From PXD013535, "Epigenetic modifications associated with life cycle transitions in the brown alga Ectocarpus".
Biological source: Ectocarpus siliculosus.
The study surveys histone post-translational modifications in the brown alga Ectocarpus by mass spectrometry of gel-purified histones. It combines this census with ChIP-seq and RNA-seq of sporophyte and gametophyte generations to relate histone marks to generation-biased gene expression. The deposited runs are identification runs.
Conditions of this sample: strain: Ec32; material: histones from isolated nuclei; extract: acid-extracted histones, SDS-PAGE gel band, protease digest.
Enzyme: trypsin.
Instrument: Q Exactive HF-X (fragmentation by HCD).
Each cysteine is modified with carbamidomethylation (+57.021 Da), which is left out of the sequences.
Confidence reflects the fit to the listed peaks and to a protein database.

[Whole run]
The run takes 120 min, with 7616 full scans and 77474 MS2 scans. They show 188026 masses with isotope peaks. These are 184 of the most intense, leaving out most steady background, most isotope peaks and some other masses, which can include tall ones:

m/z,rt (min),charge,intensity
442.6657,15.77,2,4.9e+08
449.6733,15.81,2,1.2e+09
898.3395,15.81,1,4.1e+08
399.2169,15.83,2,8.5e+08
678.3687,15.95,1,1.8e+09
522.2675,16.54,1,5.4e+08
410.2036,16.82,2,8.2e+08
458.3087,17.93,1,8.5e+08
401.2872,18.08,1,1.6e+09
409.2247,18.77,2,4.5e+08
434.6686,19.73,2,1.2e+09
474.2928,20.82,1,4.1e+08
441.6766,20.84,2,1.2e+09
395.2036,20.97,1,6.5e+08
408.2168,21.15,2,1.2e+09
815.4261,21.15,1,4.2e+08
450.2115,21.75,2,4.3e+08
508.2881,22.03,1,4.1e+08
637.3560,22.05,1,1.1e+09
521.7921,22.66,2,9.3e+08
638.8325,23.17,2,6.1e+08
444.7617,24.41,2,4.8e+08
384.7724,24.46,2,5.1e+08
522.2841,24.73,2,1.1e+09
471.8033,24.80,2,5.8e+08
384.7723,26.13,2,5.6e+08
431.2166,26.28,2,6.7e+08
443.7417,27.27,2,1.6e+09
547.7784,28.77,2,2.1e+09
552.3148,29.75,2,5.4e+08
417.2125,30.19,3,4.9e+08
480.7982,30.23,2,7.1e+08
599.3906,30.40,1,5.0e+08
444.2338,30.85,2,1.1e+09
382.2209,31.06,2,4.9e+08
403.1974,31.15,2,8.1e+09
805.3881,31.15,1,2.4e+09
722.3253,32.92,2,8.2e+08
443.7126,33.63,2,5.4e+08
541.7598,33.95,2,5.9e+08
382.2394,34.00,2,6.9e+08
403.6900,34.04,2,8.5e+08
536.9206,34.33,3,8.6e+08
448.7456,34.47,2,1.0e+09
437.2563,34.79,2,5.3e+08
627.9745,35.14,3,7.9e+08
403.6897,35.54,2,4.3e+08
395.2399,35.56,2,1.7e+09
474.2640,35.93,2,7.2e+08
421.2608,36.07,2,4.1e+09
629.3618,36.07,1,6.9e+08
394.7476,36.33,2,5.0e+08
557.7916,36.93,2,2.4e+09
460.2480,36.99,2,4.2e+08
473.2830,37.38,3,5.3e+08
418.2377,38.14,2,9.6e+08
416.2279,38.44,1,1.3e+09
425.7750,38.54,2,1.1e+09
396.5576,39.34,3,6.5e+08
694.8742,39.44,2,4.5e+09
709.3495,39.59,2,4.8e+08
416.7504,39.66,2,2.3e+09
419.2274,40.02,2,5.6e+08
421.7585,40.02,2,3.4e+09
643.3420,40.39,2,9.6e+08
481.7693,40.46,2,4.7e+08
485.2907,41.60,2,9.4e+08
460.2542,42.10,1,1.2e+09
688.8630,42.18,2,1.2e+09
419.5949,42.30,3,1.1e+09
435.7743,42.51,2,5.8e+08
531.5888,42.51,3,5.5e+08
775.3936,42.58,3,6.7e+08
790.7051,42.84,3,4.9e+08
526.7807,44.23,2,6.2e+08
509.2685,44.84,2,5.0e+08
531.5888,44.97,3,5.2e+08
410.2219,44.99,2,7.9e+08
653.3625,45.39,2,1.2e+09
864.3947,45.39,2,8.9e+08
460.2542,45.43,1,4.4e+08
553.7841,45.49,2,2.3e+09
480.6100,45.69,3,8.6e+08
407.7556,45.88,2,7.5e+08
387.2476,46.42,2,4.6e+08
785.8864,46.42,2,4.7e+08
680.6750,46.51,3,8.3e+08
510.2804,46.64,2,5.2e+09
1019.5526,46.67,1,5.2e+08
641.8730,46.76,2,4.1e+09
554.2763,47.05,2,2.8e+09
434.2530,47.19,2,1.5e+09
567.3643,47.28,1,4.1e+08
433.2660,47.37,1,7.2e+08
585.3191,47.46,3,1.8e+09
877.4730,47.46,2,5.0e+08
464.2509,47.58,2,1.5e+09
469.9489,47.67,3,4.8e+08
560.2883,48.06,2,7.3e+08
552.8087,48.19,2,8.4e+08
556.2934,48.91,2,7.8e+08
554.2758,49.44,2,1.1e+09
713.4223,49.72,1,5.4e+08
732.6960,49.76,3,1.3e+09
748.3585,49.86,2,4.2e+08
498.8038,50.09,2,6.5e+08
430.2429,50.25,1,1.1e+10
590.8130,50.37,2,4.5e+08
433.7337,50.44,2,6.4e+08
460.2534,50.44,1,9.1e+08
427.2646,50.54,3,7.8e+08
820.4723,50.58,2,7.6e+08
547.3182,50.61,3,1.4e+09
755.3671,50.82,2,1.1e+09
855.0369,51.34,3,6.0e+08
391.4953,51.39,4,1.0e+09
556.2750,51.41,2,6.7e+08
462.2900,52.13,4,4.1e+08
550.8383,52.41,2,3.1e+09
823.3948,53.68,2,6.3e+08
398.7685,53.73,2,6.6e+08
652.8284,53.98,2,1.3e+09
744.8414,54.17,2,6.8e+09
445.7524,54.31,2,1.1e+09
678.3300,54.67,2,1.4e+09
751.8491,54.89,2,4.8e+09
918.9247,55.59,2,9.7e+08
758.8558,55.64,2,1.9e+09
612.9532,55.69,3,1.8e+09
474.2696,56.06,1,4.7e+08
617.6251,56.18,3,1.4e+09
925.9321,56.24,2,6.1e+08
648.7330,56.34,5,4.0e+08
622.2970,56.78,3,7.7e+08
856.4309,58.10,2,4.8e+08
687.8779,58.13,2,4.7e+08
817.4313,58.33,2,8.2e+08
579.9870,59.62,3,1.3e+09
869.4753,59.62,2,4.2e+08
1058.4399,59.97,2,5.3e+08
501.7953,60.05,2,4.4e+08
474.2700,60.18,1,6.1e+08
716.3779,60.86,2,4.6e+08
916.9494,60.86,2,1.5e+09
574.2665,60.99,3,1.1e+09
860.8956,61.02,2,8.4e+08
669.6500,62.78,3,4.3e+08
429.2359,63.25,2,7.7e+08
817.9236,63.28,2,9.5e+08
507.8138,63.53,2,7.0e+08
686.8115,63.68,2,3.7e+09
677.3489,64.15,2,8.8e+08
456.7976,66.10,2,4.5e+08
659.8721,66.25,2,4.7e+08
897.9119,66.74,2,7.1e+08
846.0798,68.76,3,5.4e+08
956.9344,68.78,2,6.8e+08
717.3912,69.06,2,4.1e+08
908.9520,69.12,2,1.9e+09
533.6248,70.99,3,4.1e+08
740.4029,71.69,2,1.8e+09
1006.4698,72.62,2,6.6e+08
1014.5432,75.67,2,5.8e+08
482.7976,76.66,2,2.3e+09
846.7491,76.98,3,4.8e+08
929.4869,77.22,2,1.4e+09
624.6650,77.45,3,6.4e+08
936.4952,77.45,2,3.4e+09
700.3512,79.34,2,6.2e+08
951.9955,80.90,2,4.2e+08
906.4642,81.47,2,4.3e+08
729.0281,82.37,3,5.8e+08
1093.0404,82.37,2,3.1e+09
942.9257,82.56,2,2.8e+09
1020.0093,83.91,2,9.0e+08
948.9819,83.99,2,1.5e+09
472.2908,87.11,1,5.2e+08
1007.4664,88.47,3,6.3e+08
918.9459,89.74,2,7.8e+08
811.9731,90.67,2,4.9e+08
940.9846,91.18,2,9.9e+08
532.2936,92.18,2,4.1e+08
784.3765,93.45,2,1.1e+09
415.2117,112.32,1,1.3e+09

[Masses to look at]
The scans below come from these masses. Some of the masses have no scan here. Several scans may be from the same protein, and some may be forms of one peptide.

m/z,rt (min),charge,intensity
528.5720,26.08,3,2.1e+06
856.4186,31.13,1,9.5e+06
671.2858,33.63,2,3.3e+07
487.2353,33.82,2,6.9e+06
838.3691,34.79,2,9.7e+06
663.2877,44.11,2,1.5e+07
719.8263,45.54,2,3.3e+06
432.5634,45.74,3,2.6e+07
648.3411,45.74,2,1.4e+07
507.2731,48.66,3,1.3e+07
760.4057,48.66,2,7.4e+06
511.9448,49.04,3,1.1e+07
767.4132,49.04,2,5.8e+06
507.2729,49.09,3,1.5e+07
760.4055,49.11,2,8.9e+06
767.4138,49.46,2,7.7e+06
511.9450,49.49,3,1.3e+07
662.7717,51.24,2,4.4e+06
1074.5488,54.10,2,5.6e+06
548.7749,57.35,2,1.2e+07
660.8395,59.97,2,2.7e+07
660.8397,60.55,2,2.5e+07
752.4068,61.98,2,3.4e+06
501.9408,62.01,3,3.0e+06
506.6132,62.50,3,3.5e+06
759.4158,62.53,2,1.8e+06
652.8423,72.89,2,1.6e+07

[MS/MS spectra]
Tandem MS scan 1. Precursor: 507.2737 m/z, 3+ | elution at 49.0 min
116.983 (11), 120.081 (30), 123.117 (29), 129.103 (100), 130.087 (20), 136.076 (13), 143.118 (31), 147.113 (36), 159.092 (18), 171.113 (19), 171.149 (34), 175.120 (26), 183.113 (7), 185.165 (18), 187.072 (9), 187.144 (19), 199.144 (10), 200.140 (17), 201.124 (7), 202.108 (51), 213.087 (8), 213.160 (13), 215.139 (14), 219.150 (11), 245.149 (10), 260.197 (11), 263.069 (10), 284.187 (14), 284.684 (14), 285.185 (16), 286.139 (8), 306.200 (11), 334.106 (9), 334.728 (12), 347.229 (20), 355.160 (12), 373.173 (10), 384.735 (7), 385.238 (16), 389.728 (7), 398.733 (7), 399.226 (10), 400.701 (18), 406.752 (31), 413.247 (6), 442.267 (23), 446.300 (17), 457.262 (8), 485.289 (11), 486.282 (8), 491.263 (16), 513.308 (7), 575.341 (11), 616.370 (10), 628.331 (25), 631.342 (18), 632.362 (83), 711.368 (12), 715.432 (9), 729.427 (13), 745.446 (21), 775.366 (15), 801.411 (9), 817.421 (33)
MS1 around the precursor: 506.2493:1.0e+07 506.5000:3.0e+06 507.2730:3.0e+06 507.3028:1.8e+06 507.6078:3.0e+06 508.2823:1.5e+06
Leading candidate: AKELADM(ox)IGEVSIK [0.99]
Fragment matches: y1-H2O 129.103 | y1-NH3 130.087 | y1 147.113 | b2-NH3 183.113 | b2 200.140 | y4-NH3++ 215.139 | y2 260.197 | internal GEV 286.139 | internal ADM(ox) 334.106 | y3 347.229 | internal GEVS 373.173 | internal IGEV 399.226 | b4 442.267 | y4 446.300 | b5 513.308 | y5 575.341 | b6 628.331 | y6 632.362 | b7-CH4SO 711.368 | y7 745.446 | b7 775.366

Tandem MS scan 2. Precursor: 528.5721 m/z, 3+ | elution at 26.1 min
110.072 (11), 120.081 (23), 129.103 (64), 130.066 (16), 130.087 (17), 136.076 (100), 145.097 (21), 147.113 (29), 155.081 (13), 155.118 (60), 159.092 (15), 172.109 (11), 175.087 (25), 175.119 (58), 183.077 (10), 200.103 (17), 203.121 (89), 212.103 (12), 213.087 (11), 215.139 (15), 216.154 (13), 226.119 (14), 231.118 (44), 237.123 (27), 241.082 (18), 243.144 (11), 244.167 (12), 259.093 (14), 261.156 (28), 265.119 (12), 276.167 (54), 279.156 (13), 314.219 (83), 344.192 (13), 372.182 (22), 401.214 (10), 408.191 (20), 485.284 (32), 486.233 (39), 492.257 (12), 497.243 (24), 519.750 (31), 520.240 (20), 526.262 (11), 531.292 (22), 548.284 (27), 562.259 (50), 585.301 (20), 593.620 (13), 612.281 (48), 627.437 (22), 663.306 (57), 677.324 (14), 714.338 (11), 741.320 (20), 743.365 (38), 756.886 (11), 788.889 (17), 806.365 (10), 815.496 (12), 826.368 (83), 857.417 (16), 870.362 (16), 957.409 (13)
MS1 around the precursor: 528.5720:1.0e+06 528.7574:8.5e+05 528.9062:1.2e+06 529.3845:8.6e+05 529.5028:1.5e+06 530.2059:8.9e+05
Leading candidate: NKQDVEEEGFM(ox)GGK [0.99]
Fragment matches: imm. F 120.081 | y1-H2O 129.103 | y1-NH3 130.087 | y1 147.113 | b2-NH3 226.119 | b2 243.144 | y3 261.156 | y4-CH4SO 344.192 | y4 408.191 | b4 486.233 | y6-CH4SO 548.284 | b5 585.301 | y6 612.281 | y7-CH4SO 677.324 | b6 714.338 | y7 741.320 | y8-CH4SO 806.365 | b7-NH3 826.368 | y8 870.362

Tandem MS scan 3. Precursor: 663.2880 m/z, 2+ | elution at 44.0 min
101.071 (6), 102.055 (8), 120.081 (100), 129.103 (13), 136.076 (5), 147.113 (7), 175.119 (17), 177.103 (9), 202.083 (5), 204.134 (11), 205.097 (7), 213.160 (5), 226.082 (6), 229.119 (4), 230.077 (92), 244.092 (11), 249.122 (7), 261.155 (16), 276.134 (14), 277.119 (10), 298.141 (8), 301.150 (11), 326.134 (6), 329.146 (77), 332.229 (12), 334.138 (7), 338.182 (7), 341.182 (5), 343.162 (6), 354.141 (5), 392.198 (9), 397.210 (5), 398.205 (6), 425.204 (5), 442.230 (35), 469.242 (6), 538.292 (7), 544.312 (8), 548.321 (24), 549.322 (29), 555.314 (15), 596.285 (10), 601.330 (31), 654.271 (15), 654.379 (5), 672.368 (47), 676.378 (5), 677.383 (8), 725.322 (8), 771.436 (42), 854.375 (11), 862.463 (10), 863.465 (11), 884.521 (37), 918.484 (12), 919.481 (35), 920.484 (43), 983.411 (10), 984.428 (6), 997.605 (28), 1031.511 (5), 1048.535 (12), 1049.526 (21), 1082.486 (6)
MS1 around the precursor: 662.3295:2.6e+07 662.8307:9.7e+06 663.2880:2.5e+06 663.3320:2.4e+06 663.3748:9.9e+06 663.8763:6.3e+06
Leading candidate: QDVEEEGFMGGK [0.99]
Fragment matches: a1 101.071 | imm. E 102.055 | imm. F 120.081 | y1-H2O 129.103 | y1 147.113 | y2 204.134 | b2-H2O 226.082 | b2 244.092 | y3 261.155 | b3-NH3 326.134 | internal EGF 334.138 | b3 343.162 | y4 392.198 | y6 596.285 | prec-H2O++ 654.271 | y7 725.322 | y8 854.375 | y9 983.411 | y10 1082.486
Apparently also in the isolation window: DNVLLVAGPDKGK/2 at m/z 663.37, with b2 230.077 | b3 329.146 | y3 332.229 | b4 442.230 | y5 544.312 | b5 555.314 | y6 601.330 | b6 654.379 | y7 672.368 | y8 771.436 | y9 884.521 | y10 997.605

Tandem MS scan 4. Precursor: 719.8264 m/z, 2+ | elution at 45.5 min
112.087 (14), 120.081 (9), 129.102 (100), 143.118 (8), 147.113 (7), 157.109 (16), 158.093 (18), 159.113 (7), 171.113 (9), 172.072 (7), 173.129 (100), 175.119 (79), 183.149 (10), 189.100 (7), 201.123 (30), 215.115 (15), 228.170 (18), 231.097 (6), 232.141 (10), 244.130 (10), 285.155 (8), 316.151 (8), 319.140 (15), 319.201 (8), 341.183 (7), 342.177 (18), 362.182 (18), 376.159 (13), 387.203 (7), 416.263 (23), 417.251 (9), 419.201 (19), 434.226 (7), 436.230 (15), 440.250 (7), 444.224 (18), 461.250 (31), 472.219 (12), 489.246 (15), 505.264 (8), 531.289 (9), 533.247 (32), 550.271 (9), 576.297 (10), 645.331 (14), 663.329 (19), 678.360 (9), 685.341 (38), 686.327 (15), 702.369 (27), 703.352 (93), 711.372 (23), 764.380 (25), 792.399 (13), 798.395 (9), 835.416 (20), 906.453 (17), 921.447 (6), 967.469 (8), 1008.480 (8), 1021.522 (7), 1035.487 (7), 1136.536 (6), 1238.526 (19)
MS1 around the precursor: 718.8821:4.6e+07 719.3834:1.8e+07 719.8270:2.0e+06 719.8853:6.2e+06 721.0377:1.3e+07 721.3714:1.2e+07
Leading candidate: TVDDSEFNDGAIR [0.99]
Fragment matches: imm. R-NH3 112.087 | imm. F 120.081 | y1-H2O 157.109 | y1-NH3 158.093 | a2 173.129 | y1 175.119 | b2 201.123 | b3 316.151 | y4 416.263 | y5 531.289 | y6 645.331 | y7 792.399 | y8 921.447 | y9 1008.480 | y11 1238.526

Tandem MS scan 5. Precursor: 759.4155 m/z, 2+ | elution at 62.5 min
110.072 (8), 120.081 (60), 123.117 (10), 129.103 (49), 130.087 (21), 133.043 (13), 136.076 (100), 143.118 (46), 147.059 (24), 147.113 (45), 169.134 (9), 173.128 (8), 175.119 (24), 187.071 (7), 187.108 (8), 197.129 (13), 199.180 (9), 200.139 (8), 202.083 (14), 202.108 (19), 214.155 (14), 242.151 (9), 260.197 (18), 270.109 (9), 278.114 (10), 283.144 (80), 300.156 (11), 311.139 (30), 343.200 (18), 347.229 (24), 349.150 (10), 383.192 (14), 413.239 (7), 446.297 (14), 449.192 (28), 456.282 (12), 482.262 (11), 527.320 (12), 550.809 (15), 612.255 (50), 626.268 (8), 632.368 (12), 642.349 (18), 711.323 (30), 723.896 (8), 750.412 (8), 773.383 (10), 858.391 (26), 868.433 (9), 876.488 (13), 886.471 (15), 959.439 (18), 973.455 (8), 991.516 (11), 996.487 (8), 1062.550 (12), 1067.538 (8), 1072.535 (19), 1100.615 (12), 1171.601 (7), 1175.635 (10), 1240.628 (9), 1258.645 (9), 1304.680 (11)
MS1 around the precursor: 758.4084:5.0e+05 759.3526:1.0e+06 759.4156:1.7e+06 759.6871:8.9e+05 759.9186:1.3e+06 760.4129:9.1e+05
Relative to scan 1, the neutral mass is about 1.98 Da lighter. Shared peaks include that scan's y1, y2, y3, y4 and y6. Moved by the same mass: that scan's b7 to 773.383.
Leading candidate: AK(me)ELADMIGEVSIK [0.90]
Fragment matches: y1-H2O 129.103 | y1-NH3 130.087 | y1 147.113 | b2-NH3 197.129 | b2 214.155 | y2 260.197 | internal LAD 300.156 | b3 343.200 | y3 347.229 | y4 446.297 | b4 456.282 | b5 527.320 | y6 632.368 | b6 642.349 | y13++ 723.896 | prec-H2O++ 750.412 | b7 773.383 | y8 876.488 | b8 886.471 | y9 991.516 | y10 1062.550 | b10 1072.535 | b11 1171.601 | y11 1175.635 | b12-H2O 1240.628 | b12 1258.645 | y12 1304.680

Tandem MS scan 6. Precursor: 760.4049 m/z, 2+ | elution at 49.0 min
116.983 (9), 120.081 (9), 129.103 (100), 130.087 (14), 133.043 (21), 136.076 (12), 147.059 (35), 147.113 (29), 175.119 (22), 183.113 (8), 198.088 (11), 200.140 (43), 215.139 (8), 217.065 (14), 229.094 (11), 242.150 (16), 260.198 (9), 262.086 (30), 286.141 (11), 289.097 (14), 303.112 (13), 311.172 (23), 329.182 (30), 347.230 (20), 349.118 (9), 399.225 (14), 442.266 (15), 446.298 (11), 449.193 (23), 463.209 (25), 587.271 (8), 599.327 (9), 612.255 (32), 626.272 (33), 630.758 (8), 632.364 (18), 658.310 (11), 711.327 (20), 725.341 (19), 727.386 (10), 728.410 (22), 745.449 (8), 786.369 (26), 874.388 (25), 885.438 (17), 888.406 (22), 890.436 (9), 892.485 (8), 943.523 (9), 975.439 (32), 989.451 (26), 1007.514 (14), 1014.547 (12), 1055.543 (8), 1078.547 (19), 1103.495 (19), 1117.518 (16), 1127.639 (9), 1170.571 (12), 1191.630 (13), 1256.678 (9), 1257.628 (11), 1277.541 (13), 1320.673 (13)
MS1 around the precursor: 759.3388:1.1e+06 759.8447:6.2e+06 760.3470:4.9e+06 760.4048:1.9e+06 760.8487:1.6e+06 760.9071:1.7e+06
Same neutral mass as scan 1, in a different charge state and at about the same time. Recurring here: that scan's b2, b4, y1, y2, y3, y4, y6 and y7.
Leading candidate: AKELADM(ox)IGEVSIK [0.99]
Fragment matches: y1-H2O 129.103 | y1-NH3 130.087 | y1 147.113 | b2-NH3 183.113 | b2 200.140 | y2 260.198 | internal GEV 286.141 | b3-H2O 311.172 | b3 329.182 | y3 347.230 | internal IGEV 399.225 | b4 442.266 | y4 446.298 | y6 632.364 | prec-CH4SO++ 728.410 | y7 745.449 | y8 892.485 | y9 1007.514 | y10-CH4SO 1014.547 | y10 1078.547 | y11-CH4SO 1127.639 | y11 1191.630 | y12-CH4SO 1256.678 | y12 1320.673

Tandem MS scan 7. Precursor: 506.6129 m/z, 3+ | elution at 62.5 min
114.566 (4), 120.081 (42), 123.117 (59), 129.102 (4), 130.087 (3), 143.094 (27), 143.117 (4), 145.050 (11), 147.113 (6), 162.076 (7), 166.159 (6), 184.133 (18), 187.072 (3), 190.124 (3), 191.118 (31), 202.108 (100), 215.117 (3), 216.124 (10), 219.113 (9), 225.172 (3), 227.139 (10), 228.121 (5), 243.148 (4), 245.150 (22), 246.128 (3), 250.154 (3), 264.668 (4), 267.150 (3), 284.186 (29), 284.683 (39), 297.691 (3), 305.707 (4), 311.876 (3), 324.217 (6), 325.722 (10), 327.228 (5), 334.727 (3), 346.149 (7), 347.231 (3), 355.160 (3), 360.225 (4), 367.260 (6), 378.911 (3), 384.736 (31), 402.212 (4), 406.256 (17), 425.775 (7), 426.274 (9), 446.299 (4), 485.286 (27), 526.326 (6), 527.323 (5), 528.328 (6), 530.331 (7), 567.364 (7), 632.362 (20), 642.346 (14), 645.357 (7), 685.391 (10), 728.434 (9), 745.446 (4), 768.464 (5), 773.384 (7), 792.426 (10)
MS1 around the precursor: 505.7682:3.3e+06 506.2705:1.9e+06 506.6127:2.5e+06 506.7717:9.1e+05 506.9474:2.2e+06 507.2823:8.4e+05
Leading candidate: AK(me)ELADMIGEVSIK [0.25] / AKE(me)LADMIGEVSIK [0.10] / another sequence or form [0.65]
The fragments leave the site open.
Fragment matches, assuming the first: y1-H2O 129.102 | y1-NH3 130.087 | y1 147.113 | y3 347.231 | y4 446.299 | b5 527.323 | y6 632.362 | b6 642.346 | y7 745.446 | b7 773.384

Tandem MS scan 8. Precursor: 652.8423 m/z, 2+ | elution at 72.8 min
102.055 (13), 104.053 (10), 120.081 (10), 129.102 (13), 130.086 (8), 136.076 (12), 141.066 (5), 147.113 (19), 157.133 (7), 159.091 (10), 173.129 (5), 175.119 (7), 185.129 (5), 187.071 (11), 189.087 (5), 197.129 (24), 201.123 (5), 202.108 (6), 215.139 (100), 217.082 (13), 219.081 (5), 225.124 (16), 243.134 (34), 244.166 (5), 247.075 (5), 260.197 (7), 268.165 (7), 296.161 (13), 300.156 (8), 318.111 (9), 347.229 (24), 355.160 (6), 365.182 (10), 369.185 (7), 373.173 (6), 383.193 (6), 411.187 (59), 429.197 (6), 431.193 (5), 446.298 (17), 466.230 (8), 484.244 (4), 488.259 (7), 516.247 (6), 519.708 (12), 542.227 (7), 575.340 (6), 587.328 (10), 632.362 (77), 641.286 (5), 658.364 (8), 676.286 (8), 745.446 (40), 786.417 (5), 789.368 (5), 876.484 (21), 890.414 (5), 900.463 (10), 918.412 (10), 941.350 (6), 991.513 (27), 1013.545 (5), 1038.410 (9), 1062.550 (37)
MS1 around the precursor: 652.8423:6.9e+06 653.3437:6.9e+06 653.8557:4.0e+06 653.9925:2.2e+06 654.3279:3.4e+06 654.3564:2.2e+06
Relative to scan 5, this peptide measures about 213.15 Da lighter. Recurring here: that scan's y1, y2, y3, y4, y6, y8, y9 and y10. Moved by the same mass: that scan's b4 to 243.134 (b2 here), b6 to 429.197 (b4 here).
Leading candidate: ELADMIGEVSIK [0.99]
Fragment matches: a1 102.055 | imm. M 104.053 | y1-H2O 129.102 | y1-NH3 130.086 | y1 147.113 | internal LA-CO 157.133 | internal SI-CO 173.129 | internal LA 185.129 | internal AD 187.071 | internal SI 201.123 | a2 215.139 | internal DM-CO 219.081 | b2-H2O 225.124 | b2 243.134 | internal DM 247.075 | y2 260.197 | b3-H2O 296.161 | internal LAD 300.156 | internal ADM 318.111 | y3 347.229 | internal GEVS 373.173 | b4-H2O 411.187 | b4 429.197 | internal LADM 431.193 | y4 446.298 | b5-H2O 542.227 | y5 575.340 | y6 632.362 | y7 745.446 | y8 876.484 | y9 991.513 | y10 1062.550

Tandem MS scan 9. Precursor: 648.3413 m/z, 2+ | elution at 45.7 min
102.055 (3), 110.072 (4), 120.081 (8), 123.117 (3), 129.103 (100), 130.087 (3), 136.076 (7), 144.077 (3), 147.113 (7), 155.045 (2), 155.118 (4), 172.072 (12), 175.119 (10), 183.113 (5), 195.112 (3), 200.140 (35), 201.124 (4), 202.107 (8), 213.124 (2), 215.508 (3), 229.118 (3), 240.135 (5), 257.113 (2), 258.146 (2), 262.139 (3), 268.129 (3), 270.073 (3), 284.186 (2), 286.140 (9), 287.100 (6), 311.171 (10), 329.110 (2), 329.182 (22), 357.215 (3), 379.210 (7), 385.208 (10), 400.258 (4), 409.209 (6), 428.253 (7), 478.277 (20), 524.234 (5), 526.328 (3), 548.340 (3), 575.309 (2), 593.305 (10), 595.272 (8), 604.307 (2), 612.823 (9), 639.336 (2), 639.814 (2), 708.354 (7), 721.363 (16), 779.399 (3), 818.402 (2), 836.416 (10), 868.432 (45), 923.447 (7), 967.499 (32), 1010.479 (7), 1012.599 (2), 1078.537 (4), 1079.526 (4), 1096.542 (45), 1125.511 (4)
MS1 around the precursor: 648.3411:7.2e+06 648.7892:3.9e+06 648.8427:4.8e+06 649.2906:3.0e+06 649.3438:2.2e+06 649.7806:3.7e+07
Leading candidate: AKEVFQDVGFR [0.99]
Fragment matches: imm. E 102.055 | imm. F 120.081 | y1 175.119 | b2-NH3 183.113 | b2 200.140 | internal EV-CO 201.124 | internal EV 229.118 | internal KE-H2O 240.135 | internal KE 258.146 | b3-H2O 311.171 | b3 329.182 | internal KEV 357.215 | y3 379.210 | a4 400.258 | b4 428.253 | y4 478.277 | y5 593.305 | y10-NH3++ 604.307 | y10++ 612.823 | prec-H2O++ 639.336 | y6 721.363 | b7 818.402 | y7 868.432 | y8 967.499 | y9-H2O 1078.537 | y9-NH3 1079.526 | y9 1096.542

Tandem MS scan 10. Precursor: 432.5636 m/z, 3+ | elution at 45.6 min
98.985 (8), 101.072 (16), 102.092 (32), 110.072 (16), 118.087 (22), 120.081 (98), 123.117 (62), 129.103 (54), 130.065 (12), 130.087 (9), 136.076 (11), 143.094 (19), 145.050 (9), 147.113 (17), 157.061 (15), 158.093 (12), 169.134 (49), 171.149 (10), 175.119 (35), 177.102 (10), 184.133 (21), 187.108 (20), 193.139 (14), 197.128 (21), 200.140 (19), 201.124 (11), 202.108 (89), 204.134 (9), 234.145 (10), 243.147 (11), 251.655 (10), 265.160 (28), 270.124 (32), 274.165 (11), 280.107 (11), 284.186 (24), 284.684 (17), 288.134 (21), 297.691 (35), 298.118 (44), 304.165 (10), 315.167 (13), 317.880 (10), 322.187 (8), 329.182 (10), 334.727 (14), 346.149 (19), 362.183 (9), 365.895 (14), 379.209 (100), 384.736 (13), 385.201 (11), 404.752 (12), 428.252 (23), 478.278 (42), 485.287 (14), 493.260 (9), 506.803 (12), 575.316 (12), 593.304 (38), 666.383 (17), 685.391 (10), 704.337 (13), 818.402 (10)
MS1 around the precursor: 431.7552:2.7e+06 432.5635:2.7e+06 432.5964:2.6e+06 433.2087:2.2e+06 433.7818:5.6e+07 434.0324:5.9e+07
Same neutral mass as scan 9, at another charge and at about the same time. Shared peaks include scan 9's b2, b3, b4, b7, y1, y3, y4 and y5.
Leading candidate: AKEVFQDVGFR [0.99]
Fragment matches: imm. Q 101.072 | imm. F 120.081 | y1-NH3 158.093 | y1 175.119 | b2 200.140 | internal VGF 304.165 | y2 322.187 | b3 329.182 | y3-NH3 362.183 | y3 379.209 | b4 428.252 | y4 478.278 | b5 575.316 | y5 593.304 | y6-NH3 704.337 | b7 818.402

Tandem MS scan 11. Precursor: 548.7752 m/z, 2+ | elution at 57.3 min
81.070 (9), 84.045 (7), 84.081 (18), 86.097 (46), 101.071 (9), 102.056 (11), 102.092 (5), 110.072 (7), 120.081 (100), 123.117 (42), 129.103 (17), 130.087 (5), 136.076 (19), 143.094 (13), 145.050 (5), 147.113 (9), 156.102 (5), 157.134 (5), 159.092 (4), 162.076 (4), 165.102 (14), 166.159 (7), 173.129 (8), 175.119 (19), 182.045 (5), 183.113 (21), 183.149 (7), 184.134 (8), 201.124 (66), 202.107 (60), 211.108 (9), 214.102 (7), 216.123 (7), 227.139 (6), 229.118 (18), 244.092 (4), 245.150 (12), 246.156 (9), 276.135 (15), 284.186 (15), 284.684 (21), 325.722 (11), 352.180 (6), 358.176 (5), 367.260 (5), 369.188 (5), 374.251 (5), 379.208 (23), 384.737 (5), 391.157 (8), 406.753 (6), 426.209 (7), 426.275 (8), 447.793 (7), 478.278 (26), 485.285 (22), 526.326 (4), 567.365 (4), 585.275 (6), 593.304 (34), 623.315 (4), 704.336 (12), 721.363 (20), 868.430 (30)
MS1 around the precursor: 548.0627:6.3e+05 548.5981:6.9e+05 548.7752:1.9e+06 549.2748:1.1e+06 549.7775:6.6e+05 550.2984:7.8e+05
Compared with scan 9, this peptide measures about 199.13 Da lighter. The peaks in common include scan 9's y1, y3, y4, y5, y6 and y7. Moved by the same mass: that scan's b4 to 229.118 (b2 here).
Leading candidate: EVFQDVGFR [0.99]
Fragment matches: imm. E-H2O 84.045 | imm. Q 101.071 | a1 102.056 | imm. F 120.081 | y1 175.119 | a2 201.124 | b2-H2O 211.108 | b2 229.118 | internal QD 244.092 | internal FQ 276.135 | y6-H2O++ 352.180 | b3-H2O 358.176 | y3 379.208 | y7-NH3++ 426.209 | y4 478.278 | y5 593.304 | y6-NH3 704.336 | y6 721.363 | y7 868.430

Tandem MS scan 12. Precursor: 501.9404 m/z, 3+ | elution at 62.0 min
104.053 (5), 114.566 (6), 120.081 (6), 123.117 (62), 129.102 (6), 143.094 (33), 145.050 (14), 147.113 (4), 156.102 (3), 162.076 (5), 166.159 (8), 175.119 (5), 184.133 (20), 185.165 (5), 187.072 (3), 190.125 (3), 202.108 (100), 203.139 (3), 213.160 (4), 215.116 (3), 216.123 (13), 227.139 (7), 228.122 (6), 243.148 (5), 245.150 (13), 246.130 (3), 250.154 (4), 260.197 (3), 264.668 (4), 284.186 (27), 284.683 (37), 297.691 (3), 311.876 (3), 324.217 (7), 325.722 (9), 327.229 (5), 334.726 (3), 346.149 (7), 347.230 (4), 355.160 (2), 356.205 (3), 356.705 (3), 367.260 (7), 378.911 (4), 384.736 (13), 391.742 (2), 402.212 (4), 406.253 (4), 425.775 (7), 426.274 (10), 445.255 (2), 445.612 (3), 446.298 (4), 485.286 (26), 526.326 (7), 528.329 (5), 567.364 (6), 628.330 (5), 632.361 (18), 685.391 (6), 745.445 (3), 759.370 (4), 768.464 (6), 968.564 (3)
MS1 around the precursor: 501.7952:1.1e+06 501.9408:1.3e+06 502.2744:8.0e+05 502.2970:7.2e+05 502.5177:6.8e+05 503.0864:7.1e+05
Relative to scan 5, this peptide measures about 14.02 Da lighter. Shared peaks include scan 5's y1, y2, y3, y4 and y6. Moved by the same mass: that scan's b6 to 628.330, b7 to 759.370.
Leading candidate: AKELADMIGEVSIK [0.90]
Fragment matches: imm. M 104.053 | y1-H2O 129.102 | y1 147.113 | y2 260.197 | y3 347.230 | y4 446.298 | b6 628.330 | y6 632.361 | y7 745.445 | b7 759.370

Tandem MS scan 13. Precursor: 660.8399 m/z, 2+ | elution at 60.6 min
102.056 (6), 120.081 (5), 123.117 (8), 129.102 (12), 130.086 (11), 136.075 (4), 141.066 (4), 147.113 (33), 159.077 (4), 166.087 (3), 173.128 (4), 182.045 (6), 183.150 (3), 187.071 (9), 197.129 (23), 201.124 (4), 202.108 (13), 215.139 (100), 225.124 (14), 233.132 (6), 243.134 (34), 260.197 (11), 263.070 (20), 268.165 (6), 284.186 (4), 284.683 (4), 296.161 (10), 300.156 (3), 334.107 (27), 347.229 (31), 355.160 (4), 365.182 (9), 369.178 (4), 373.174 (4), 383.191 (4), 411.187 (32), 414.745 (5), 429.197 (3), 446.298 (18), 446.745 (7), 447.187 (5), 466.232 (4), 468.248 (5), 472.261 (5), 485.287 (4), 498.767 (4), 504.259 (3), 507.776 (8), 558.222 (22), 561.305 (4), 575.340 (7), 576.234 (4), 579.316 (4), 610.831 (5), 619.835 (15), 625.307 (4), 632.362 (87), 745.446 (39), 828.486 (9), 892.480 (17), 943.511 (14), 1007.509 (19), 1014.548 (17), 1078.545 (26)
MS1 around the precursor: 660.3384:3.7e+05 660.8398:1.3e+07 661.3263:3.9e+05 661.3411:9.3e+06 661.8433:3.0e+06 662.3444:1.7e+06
Against scan 8, the neutral mass is about 16.00 Da heavier. Recurring here: that scan's b4, y1, y2, y3, y4, y5, y6 and y7. Shifted by that mass: scan 8's y8 to 892.480, y9 to 1007.509, y10 to 1078.545.
Leading candidate: ELADM(ox)IGEVSIK [0.99]
Fragment matches: a1 102.056 | y1-H2O 129.102 | y1-NH3 130.086 | y1 147.113 | internal AD-CO 159.077 | internal SI-CO 173.128 | internal AD 187.071 | internal SI 201.124 | a2 215.139 | b2-H2O 225.124 | b2 243.134 | y2 260.197 | internal DM(ox) 263.070 | b3-H2O 296.161 | internal LAD 300.156 | internal ADM(ox) 334.107 | y3 347.229 | internal GEVS 373.174 | b4-H2O 411.187 | y8-CH4SO++ 414.745 | b4 429.197 | y4 446.298 | y8++ 446.745 | y9-CH4SO++ 472.261 | y9++ 504.259 | b5-H2O 558.222 | y5 575.340 | b5 576.234 | y6 632.362 | y7 745.446 | y8-CH4SO 828.486 | y8 892.480 | y9-CH4SO 943.511 | y9 1007.509 | y10-CH4SO 1014.548 | y10 1078.545

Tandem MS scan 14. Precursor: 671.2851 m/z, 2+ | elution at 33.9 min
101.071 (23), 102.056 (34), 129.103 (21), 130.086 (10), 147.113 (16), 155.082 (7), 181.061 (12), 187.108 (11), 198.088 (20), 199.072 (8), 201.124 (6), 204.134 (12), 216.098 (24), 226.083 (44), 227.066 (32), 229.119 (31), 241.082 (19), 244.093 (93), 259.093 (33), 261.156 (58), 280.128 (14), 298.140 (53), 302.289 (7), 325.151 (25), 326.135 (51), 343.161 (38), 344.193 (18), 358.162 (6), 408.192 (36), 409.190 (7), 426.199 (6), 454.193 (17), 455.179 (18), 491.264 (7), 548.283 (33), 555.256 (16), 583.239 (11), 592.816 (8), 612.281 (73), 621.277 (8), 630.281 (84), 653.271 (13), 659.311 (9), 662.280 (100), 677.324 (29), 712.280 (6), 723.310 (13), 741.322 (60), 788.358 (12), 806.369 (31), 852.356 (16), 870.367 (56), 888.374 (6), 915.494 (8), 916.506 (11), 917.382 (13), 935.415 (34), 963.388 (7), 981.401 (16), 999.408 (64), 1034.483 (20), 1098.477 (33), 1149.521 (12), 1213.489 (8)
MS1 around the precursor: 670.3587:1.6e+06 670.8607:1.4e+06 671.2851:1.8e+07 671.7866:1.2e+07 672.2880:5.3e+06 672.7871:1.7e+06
Relative to scan 3, this peptide measures about 15.99 Da heavier. Recurring here: that scan's b2, b3, y1, y2 and y3. Shifted by that mass: that scan's y4 to 408.192, y6 to 612.281, y7 to 741.322, y8 to 870.367, y9 to 999.408.
Leading candidate: QDVEEEGFM(ox)GGK [0.99]
Fragment matches: a1 101.071 | imm. E 102.056 | y1-H2O 129.103 | y1-NH3 130.086 | y1 147.113 | y2-NH3 187.108 | internal VE-CO 201.124 | y2 204.134 | a2 216.098 | b2-H2O 226.083 | b2-NH3 227.066 | internal VE 229.119 | internal EE-H2O 241.082 | b2 244.093 | internal EE 259.093 | y3 261.156 | b3-H2O 325.151 | b3-NH3 326.135 | b3 343.161 | y4-CH4SO 344.193 | internal VEE 358.162 | y4 408.192 | b4-H2O 454.193 | b4-NH3 455.179 | y5-CH4SO 491.264 | y6-CH4SO 548.283 | y5 555.256 | b5-H2O 583.239 | y6 612.281 | prec-H2O++ 662.280 | y7-CH4SO 677.324 | b6-H2O 712.280 | y7-H2O 723.310 | y7 741.322 | y8-CH4SO 806.369 | y8-H2O 852.356 | y8 870.367 | y9-CH4SO 935.415 | y9-H2O 981.401 | y9 999.408 | y10-CH4SO 1034.483 | y10 1098.477

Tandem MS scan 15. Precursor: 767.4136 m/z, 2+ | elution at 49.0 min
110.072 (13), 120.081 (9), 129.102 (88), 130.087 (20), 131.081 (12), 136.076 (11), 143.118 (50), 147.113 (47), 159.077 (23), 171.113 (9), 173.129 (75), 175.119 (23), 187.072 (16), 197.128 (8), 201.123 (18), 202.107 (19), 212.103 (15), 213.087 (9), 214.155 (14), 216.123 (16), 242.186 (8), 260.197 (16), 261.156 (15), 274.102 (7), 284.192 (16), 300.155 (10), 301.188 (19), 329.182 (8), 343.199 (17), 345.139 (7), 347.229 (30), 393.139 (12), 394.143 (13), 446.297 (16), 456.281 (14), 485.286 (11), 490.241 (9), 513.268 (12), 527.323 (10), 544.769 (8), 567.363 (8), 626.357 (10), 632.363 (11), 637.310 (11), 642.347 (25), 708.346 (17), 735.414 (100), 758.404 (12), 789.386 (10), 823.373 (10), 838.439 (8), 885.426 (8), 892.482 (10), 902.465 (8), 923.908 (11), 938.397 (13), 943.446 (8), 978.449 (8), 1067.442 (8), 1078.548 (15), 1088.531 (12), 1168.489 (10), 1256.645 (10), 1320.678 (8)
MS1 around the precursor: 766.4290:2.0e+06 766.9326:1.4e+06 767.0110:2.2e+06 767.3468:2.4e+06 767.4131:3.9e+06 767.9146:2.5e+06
Relative to scan 1, the neutral mass is about 14.01 Da heavier. Shared peaks include that scan's y1, y2, y3, y4 and y6. Shifted by that mass: that scan's b2 to 214.155, b4 to 456.281, b5 to 527.323, b6 to 642.347, b7 to 789.386.
Leading candidate: AK(me)ELADM(ox)IGEVSIK [0.90]
Fragment matches: y1-H2O 129.102 | y1-NH3 130.087 | y1 147.113 | b2-NH3 197.128 | b2 214.155 | y2-H2O 242.186 | y2 260.197 | internal LAD 300.155 | b3 343.199 | y3 347.229 | y4 446.297 | b4 456.281 | b5 527.323 | b10++ 544.769 | y6 632.363 | b6 642.347 | prec-CH4SO++ 735.414 | prec-H2O++ 758.404 | b7 789.386 | y8 892.482 | b8 902.465 | y10 1078.548 | b10 1088.531 | y12 1320.678

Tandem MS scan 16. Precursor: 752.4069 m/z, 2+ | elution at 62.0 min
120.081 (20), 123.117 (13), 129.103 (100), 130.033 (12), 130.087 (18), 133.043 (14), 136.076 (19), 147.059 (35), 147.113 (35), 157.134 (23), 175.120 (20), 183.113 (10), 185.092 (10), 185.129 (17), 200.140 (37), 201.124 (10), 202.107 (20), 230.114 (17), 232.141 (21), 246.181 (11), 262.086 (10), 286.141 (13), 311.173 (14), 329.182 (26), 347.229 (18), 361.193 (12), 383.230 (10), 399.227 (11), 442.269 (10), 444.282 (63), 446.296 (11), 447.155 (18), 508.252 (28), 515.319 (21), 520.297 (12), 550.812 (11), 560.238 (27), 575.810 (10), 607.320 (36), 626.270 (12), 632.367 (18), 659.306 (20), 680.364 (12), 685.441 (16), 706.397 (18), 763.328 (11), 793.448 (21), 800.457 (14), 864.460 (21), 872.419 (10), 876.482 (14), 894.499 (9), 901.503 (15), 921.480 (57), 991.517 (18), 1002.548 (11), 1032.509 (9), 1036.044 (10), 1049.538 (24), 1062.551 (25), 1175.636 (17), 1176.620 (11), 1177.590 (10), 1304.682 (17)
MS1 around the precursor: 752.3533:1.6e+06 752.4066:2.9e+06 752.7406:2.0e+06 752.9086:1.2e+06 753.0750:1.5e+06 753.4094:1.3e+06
Same neutral mass as scan 12, at another charge and at about the same time. The peaks in common include scan 12's y1, y3, y4 and y6.
Leading candidate: AKELADMIGEVSIK [0.99]
Fragment matches: y1-H2O 129.103 | y1-NH3 130.087 | y1 147.113 | b2-NH3 183.113 | b2 200.140 | internal GEV 286.141 | b3-H2O 311.173 | b3 329.182 | y3 347.229 | internal IGEV 399.227 | b4 442.269 | y4 446.296 | y6 632.367 | y8 876.482 | y9 991.517 | y10 1062.551 | y11 1175.636 | y12 1304.682

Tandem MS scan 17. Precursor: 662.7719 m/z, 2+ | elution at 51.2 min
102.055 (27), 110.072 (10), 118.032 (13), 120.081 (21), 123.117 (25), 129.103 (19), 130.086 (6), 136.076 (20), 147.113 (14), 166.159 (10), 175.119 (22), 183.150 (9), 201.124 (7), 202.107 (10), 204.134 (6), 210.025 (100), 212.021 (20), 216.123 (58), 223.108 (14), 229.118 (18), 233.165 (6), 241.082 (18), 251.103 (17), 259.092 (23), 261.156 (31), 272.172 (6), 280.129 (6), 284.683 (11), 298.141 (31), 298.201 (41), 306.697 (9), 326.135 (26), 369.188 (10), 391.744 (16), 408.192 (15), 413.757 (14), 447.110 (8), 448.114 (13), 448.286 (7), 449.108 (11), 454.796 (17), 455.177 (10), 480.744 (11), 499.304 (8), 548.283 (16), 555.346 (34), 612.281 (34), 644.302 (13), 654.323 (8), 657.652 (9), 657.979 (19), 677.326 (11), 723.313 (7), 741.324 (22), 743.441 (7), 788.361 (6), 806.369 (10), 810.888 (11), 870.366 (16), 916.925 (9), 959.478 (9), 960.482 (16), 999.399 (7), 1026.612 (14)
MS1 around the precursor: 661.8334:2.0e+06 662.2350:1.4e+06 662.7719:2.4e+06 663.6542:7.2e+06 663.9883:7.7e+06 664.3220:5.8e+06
Compared with scan 14, this peptide measures about 17.03 Da lighter. The peaks in common include that scan's y1, y2, y3, y4, y6, y7, y8 and y9. Moved by the same mass: that scan's b3 to 326.135.
Leading candidate: (pyro)-QDVEEEGFM(ox)GGK [0.99]
Fragment matches: imm. E 102.055 | imm. F 120.081 | y1-H2O 129.103 | y1-NH3 130.086 | y1 147.113 | y2 204.134 | y3 261.156 | a3 298.141 | b3 326.135 | y4 408.192 | b4 455.177 | y6-CH4SO 548.283 | y6 612.281 | y7-CH4SO 677.326 | y7-H2O 723.313 | y7 741.324 | y8-CH4SO 806.369 | y8 870.366 | y9 999.399

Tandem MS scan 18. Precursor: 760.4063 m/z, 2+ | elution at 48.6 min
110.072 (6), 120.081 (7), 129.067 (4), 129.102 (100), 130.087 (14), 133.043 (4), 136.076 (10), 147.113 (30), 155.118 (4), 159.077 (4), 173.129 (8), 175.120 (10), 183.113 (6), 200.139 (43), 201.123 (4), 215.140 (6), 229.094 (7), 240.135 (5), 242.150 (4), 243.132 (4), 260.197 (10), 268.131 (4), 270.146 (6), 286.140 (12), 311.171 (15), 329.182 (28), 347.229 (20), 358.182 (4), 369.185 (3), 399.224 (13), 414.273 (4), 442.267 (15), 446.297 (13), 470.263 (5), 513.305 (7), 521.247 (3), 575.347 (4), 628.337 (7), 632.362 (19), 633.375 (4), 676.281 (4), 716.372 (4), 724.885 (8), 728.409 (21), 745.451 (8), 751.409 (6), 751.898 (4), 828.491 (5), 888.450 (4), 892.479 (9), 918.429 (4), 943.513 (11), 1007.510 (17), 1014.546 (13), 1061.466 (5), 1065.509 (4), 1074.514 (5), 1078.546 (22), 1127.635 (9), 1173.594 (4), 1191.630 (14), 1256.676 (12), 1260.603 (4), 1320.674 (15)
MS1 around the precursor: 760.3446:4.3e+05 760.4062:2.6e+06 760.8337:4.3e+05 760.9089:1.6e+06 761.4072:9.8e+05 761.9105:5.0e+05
Same neutral mass as scan 1, in a different charge state and at about the same time. The peaks in common include that scan's b5, b6, y1, y2, y3, y4, y6 and y7.
Leading candidate: AKELADM(ox)IGEVSIK [0.99]
Fragment matches: y1-H2O 129.102 | y1-NH3 130.087 | y1 147.113 | internal SI-CO 173.129 | b2-NH3 183.113 | b2 200.139 | internal SI 201.123 | internal EL-CO 215.140 | internal EL 243.132 | y2 260.197 | internal GEV-H2O 268.131 | internal GEV 286.140 | b3-H2O 311.171 | b3 329.182 | y3 347.229 | internal IGEV 399.224 | a4 414.273 | b4 442.267 | y4 446.297 | b5 513.305 | b6 628.337 | y6 632.362 | y13-NH3++ 716.372 | y13++ 724.885 | prec-CH4SO++ 728.409 | y7 745.451 | prec-NH3++ 751.898 | b8 888.450 | y8 892.479 | y9-CH4SO 943.513 | y9 1007.510 | y10-CH4SO 1014.546 | b10 1074.514 | y10 1078.546 | y11-CH4SO 1127.635 | y11 1191.630 | y12-CH4SO 1256.676 | y12 1320.674

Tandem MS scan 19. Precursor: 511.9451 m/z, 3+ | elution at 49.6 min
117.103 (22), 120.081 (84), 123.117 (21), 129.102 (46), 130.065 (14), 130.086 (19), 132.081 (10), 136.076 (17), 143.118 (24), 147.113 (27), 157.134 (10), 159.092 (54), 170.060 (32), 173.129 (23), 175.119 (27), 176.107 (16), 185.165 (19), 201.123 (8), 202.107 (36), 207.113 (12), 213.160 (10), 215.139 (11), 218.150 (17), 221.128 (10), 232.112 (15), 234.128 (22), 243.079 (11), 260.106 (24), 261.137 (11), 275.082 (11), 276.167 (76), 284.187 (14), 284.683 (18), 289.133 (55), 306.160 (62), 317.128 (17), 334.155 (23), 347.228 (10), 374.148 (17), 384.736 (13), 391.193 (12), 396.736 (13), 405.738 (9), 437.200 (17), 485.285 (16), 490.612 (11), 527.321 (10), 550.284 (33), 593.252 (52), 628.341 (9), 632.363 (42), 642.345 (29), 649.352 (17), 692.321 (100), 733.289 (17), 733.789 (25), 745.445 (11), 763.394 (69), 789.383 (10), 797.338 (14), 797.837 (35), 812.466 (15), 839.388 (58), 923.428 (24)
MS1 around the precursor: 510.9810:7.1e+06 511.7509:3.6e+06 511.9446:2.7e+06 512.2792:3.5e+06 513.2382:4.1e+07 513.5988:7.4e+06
Leading candidate: AK(me)ELADM(ox)IGEVSIK [0.25] / AKE(me)LADM(ox)IGEVSIK [0.10] / another sequence or form [0.65]
The fragments leave the site open.
Fragment matches, assuming the first: y1-H2O 129.102 | y1-NH3 130.086 | y1 147.113 | y4-NH3++ 215.139 | y3 347.228 | prec-CH4SO+++ 490.612 | b5 527.321 | y6 632.363 | b6 642.345 | y7 745.445 | b7 789.383

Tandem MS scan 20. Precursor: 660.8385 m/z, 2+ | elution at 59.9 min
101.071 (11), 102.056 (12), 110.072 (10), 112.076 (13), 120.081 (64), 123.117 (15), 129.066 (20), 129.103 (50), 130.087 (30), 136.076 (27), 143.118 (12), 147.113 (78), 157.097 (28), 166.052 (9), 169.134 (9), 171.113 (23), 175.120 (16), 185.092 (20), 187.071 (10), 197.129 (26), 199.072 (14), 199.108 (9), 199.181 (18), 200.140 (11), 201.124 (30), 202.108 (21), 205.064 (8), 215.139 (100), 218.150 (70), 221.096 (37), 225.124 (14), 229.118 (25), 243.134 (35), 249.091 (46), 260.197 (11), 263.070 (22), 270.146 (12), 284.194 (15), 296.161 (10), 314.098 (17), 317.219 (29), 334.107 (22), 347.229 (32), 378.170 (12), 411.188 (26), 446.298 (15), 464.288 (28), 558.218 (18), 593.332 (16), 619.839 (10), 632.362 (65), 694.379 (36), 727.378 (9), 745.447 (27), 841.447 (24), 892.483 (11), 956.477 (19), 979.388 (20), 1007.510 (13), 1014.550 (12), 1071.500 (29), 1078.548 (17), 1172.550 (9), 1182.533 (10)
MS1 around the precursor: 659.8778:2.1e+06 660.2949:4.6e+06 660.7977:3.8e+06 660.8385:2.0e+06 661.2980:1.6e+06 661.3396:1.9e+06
Same precursor as scan 13. The peaks in common include that scan's y2, y3, y4, y6, y7, y8, y9 and y10.
Leading candidate: ELADM(ox)IGEVSIK [0.99]
Fragment matches: a1 102.056 | y1-H2O 129.103 | y1-NH3 130.087 | y1 147.113 | a2 215.139 | b2-H2O 225.124 | b2 243.134 | y2 260.197 | b3-H2O 296.161 | internal ADM(ox) 334.107 | y3 347.229 | b4-H2O 411.188 | y4 446.298 | b5-H2O 558.218 | y6 632.362 | y7 745.447 | y8 892.483 | y9 1007.510 | y10-CH4SO 1014.550 | y10 1078.548
Apparently also in the isolation window: M(ox)TDDFTEFVAK/2 at m/z 660.30, with y2 218.150 | b2 249.091 | y3 317.219 | y4 464.288 | y5 593.332 | y6 694.379 | y7 841.447 | y8 956.477 | y9 1071.500 | y10 1172.550

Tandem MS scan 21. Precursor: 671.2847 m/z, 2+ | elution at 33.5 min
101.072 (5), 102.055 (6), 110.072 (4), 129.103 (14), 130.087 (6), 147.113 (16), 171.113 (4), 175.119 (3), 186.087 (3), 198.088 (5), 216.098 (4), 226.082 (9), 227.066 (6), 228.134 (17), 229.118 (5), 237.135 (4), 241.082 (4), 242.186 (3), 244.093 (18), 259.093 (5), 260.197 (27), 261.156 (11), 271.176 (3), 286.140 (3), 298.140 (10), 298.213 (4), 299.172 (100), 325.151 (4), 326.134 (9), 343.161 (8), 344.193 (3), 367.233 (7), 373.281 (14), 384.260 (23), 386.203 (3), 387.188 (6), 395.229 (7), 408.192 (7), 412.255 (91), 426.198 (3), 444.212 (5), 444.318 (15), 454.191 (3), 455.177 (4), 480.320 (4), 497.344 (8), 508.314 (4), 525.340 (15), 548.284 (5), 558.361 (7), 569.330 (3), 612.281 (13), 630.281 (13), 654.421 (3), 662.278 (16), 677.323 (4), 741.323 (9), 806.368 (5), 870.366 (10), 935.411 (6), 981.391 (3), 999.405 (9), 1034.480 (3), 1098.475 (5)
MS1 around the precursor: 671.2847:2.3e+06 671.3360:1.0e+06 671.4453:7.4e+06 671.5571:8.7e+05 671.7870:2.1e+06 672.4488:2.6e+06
Same precursor as scan 14 and at about the same time. The peaks in common include that scan's y1, y3, y4, y6, y7, y8, y9 and y10.
Leading candidate: QDVEEEGFM(ox)GGK [0.99]
Fragment matches: a1 101.072 | imm. E 102.055 | y1-H2O 129.103 | y1-NH3 130.087 | y1 147.113 | a2 216.098 | b2-H2O 226.082 | b2-NH3 227.066 | b2 244.093 | y3 261.156 | b3-H2O 325.151 | b3-NH3 326.134 | b3 343.161 | y4-CH4SO 344.193 | y4 408.192 | b4-H2O 454.191 | b4-NH3 455.177 | y6-CH4SO 548.284 | y6 612.281 | prec-H2O++ 662.278 | y7-CH4SO 677.323 | y7 741.323 | y8-CH4SO 806.368 | y8 870.366 | y9-CH4SO 935.411 | y9-H2O 981.391 | y9 999.405 | y10-CH4SO 1034.480 | y10 1098.475

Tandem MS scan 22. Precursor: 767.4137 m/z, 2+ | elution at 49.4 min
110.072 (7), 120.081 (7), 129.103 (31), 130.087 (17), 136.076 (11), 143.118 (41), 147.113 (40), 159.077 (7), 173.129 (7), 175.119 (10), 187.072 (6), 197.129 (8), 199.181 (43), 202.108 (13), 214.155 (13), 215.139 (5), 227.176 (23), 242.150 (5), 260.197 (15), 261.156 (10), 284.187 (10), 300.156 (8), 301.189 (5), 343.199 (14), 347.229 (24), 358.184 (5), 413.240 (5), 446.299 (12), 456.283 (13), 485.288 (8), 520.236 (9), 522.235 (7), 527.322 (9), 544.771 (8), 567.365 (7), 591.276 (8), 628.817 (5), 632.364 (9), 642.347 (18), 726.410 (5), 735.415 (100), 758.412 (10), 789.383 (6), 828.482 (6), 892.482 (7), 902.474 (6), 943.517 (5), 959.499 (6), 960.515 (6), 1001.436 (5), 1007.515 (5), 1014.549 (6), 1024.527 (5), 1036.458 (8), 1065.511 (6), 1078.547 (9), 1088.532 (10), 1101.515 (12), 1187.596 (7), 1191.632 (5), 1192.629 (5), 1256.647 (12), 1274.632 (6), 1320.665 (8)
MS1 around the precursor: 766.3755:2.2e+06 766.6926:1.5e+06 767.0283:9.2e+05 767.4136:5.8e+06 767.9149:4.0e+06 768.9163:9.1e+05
The same precursor as scan 15 and at about the same time. The peaks in common include scan 15's y1, y2, y3, y4, y6, y8, y10 and y12.
Leading candidate: AK(me)ELADM(ox)IGEVSIK [0.90]
Fragment matches: y1-H2O 129.103 | y1-NH3 130.087 | y1 147.113 | b2-NH3 197.129 | b2 214.155 | y2 260.197 | internal LAD 300.156 | b3 343.199 | y3 347.229 | y4 446.299 | b4 456.283 | b5 527.322 | b10++ 544.771 | b12-H2O++ 628.817 | y6 632.364 | b6 642.347 | prec-CH4SO++ 735.415 | prec-H2O++ 758.412 | b7 789.383 | y8-CH4SO 828.482 | y8 892.482 | b8 902.474 | y9-CH4SO 943.517 | y9 1007.515 | y10-CH4SO 1014.549 | b10-CH4SO 1024.527 | y10 1078.547 | b10 1088.532 | b11 1187.596 | y11 1191.632 | y11 M+1 1192.629 | b12 1274.632 | y12 1320.665

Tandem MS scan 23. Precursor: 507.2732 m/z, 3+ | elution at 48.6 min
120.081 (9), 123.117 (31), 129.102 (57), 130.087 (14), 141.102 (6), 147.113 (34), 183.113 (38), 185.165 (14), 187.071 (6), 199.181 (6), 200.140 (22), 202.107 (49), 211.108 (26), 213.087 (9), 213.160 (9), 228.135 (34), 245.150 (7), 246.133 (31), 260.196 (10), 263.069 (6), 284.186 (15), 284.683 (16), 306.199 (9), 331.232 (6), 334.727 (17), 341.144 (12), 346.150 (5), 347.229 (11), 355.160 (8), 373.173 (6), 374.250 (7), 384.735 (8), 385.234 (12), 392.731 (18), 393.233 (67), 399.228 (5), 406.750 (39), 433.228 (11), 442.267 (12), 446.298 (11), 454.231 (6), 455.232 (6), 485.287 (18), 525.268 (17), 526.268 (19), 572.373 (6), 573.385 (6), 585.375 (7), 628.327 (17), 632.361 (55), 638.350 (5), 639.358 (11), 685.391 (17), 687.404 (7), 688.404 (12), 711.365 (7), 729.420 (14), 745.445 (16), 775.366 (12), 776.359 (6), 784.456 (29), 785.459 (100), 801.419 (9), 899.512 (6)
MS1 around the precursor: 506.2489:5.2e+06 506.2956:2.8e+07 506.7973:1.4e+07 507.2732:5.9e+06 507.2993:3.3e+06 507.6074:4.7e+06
The same neutral mass as scan 18, at another charge and at about the same time. The peaks in common include scan 18's b4, b6, y1, y2, y3, y4, y6 and y7.
Leading candidate: AKELADM(ox)IGEVSIK [0.99]
Fragment matches: y1-H2O 129.102 | y1-NH3 130.087 | y1 147.113 | b2-NH3 183.113 | b2 200.140 | y2 260.196 | y3 347.229 | internal GEVS 373.173 | b4 442.267 | y4 446.298 | b6 628.327 | y6 632.361 | b7-CH4SO 711.365 | y7 745.445 | b7 775.366

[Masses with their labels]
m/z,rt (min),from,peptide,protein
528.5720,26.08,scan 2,NKQDVEEEGFM(ox)GGK,Hyaluronan/mRNA-binding protein domain-containing protein (D7FZM3)
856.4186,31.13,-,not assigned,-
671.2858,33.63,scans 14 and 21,QDVEEEGFM(ox)GGK,Hyaluronan/mRNA-binding protein domain-containing protein (D7FZM3)
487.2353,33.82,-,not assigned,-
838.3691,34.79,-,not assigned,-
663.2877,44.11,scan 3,QDVEEEGFMGGK,Hyaluronan/mRNA-binding protein domain-containing protein (D7FZM3)
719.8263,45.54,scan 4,TVDDSEFNDGAIR,Hyaluronan/mRNA-binding protein domain-containing protein (D7FZM3)
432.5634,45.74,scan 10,AKEVFQDVGFR,Hyaluronan/mRNA-binding protein domain-containing protein (D7FZM3)
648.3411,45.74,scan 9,AKEVFQDVGFR,Hyaluronan/mRNA-binding protein domain-containing protein (D7FZM3)
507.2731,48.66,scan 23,AKELADM(ox)IGEVSIK,Hyaluronan/mRNA-binding protein domain-containing protein (D7FZM3)
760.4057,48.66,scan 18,AKELADM(ox)IGEVSIK,Hyaluronan/mRNA-binding protein domain-containing protein (D7FZM3)
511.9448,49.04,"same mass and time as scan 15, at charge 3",AK(me)ELADM(ox)IGEVSIK,Hyaluronan/mRNA-binding protein domain-containing protein (D7FZM3)
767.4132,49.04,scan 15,AK(me)ELADM(ox)IGEVSIK,Hyaluronan/mRNA-binding protein domain-containing protein (D7FZM3)
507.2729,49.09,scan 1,AKELADM(ox)IGEVSIK,Hyaluronan/mRNA-binding protein domain-containing protein (D7FZM3)
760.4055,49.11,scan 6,AKELADM(ox)IGEVSIK,Hyaluronan/mRNA-binding protein domain-containing protein (D7FZM3)
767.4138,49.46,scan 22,AK(me)ELADM(ox)IGEVSIK,Hyaluronan/mRNA-binding protein domain-containing protein (D7FZM3)
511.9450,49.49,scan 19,AK(me)ELADM(ox)IGEVSIK (only a guess),"Hyaluronan/mRNA-binding protein domain-containing protein (D7FZM3), if the peptide is right"
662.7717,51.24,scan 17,(pyro)-QDVEEEGFM(ox)GGK,Hyaluronan/mRNA-binding protein domain-containing protein (D7FZM3)
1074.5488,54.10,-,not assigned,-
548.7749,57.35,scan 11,EVFQDVGFR,Hyaluronan/mRNA-binding protein domain-containing protein (D7FZM3)
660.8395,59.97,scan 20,ELADM(ox)IGEVSIK,Hyaluronan/mRNA-binding protein domain-containing protein (D7FZM3)
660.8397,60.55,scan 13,ELADM(ox)IGEVSIK,Hyaluronan/mRNA-binding protein domain-containing protein (D7FZM3)
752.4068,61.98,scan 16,AKELADMIGEVSIK,Hyaluronan/mRNA-binding protein domain-containing protein (D7FZM3)
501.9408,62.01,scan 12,AKELADMIGEVSIK,Hyaluronan/mRNA-binding protein domain-containing protein (D7FZM3)
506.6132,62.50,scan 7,AK(me)ELADMIGEVSIK (only a guess),"Hyaluronan/mRNA-binding protein domain-containing protein (D7FZM3), if the peptide is right"
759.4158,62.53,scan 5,AK(me)ELADMIGEVSIK,Hyaluronan/mRNA-binding protein domain-containing protein (D7FZM3)
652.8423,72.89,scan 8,ELADMIGEVSIK,Hyaluronan/mRNA-binding protein domain-containing protein (D7FZM3)

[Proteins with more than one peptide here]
- Scans 1, 2, 3, 4, 5, 6, 8, 9, 10, 11, 12, 13, 14, 15, 16, 17, 18, 20, 21, 22 and 23: 7 peptides of Hyaluronan/mRNA-binding protein domain-containing protein (Esi_0378_0023, D7FZM3). These scans cover residues 298-338 and 351-361 of its 488 residues. Scans 7 and 19 may belong here too.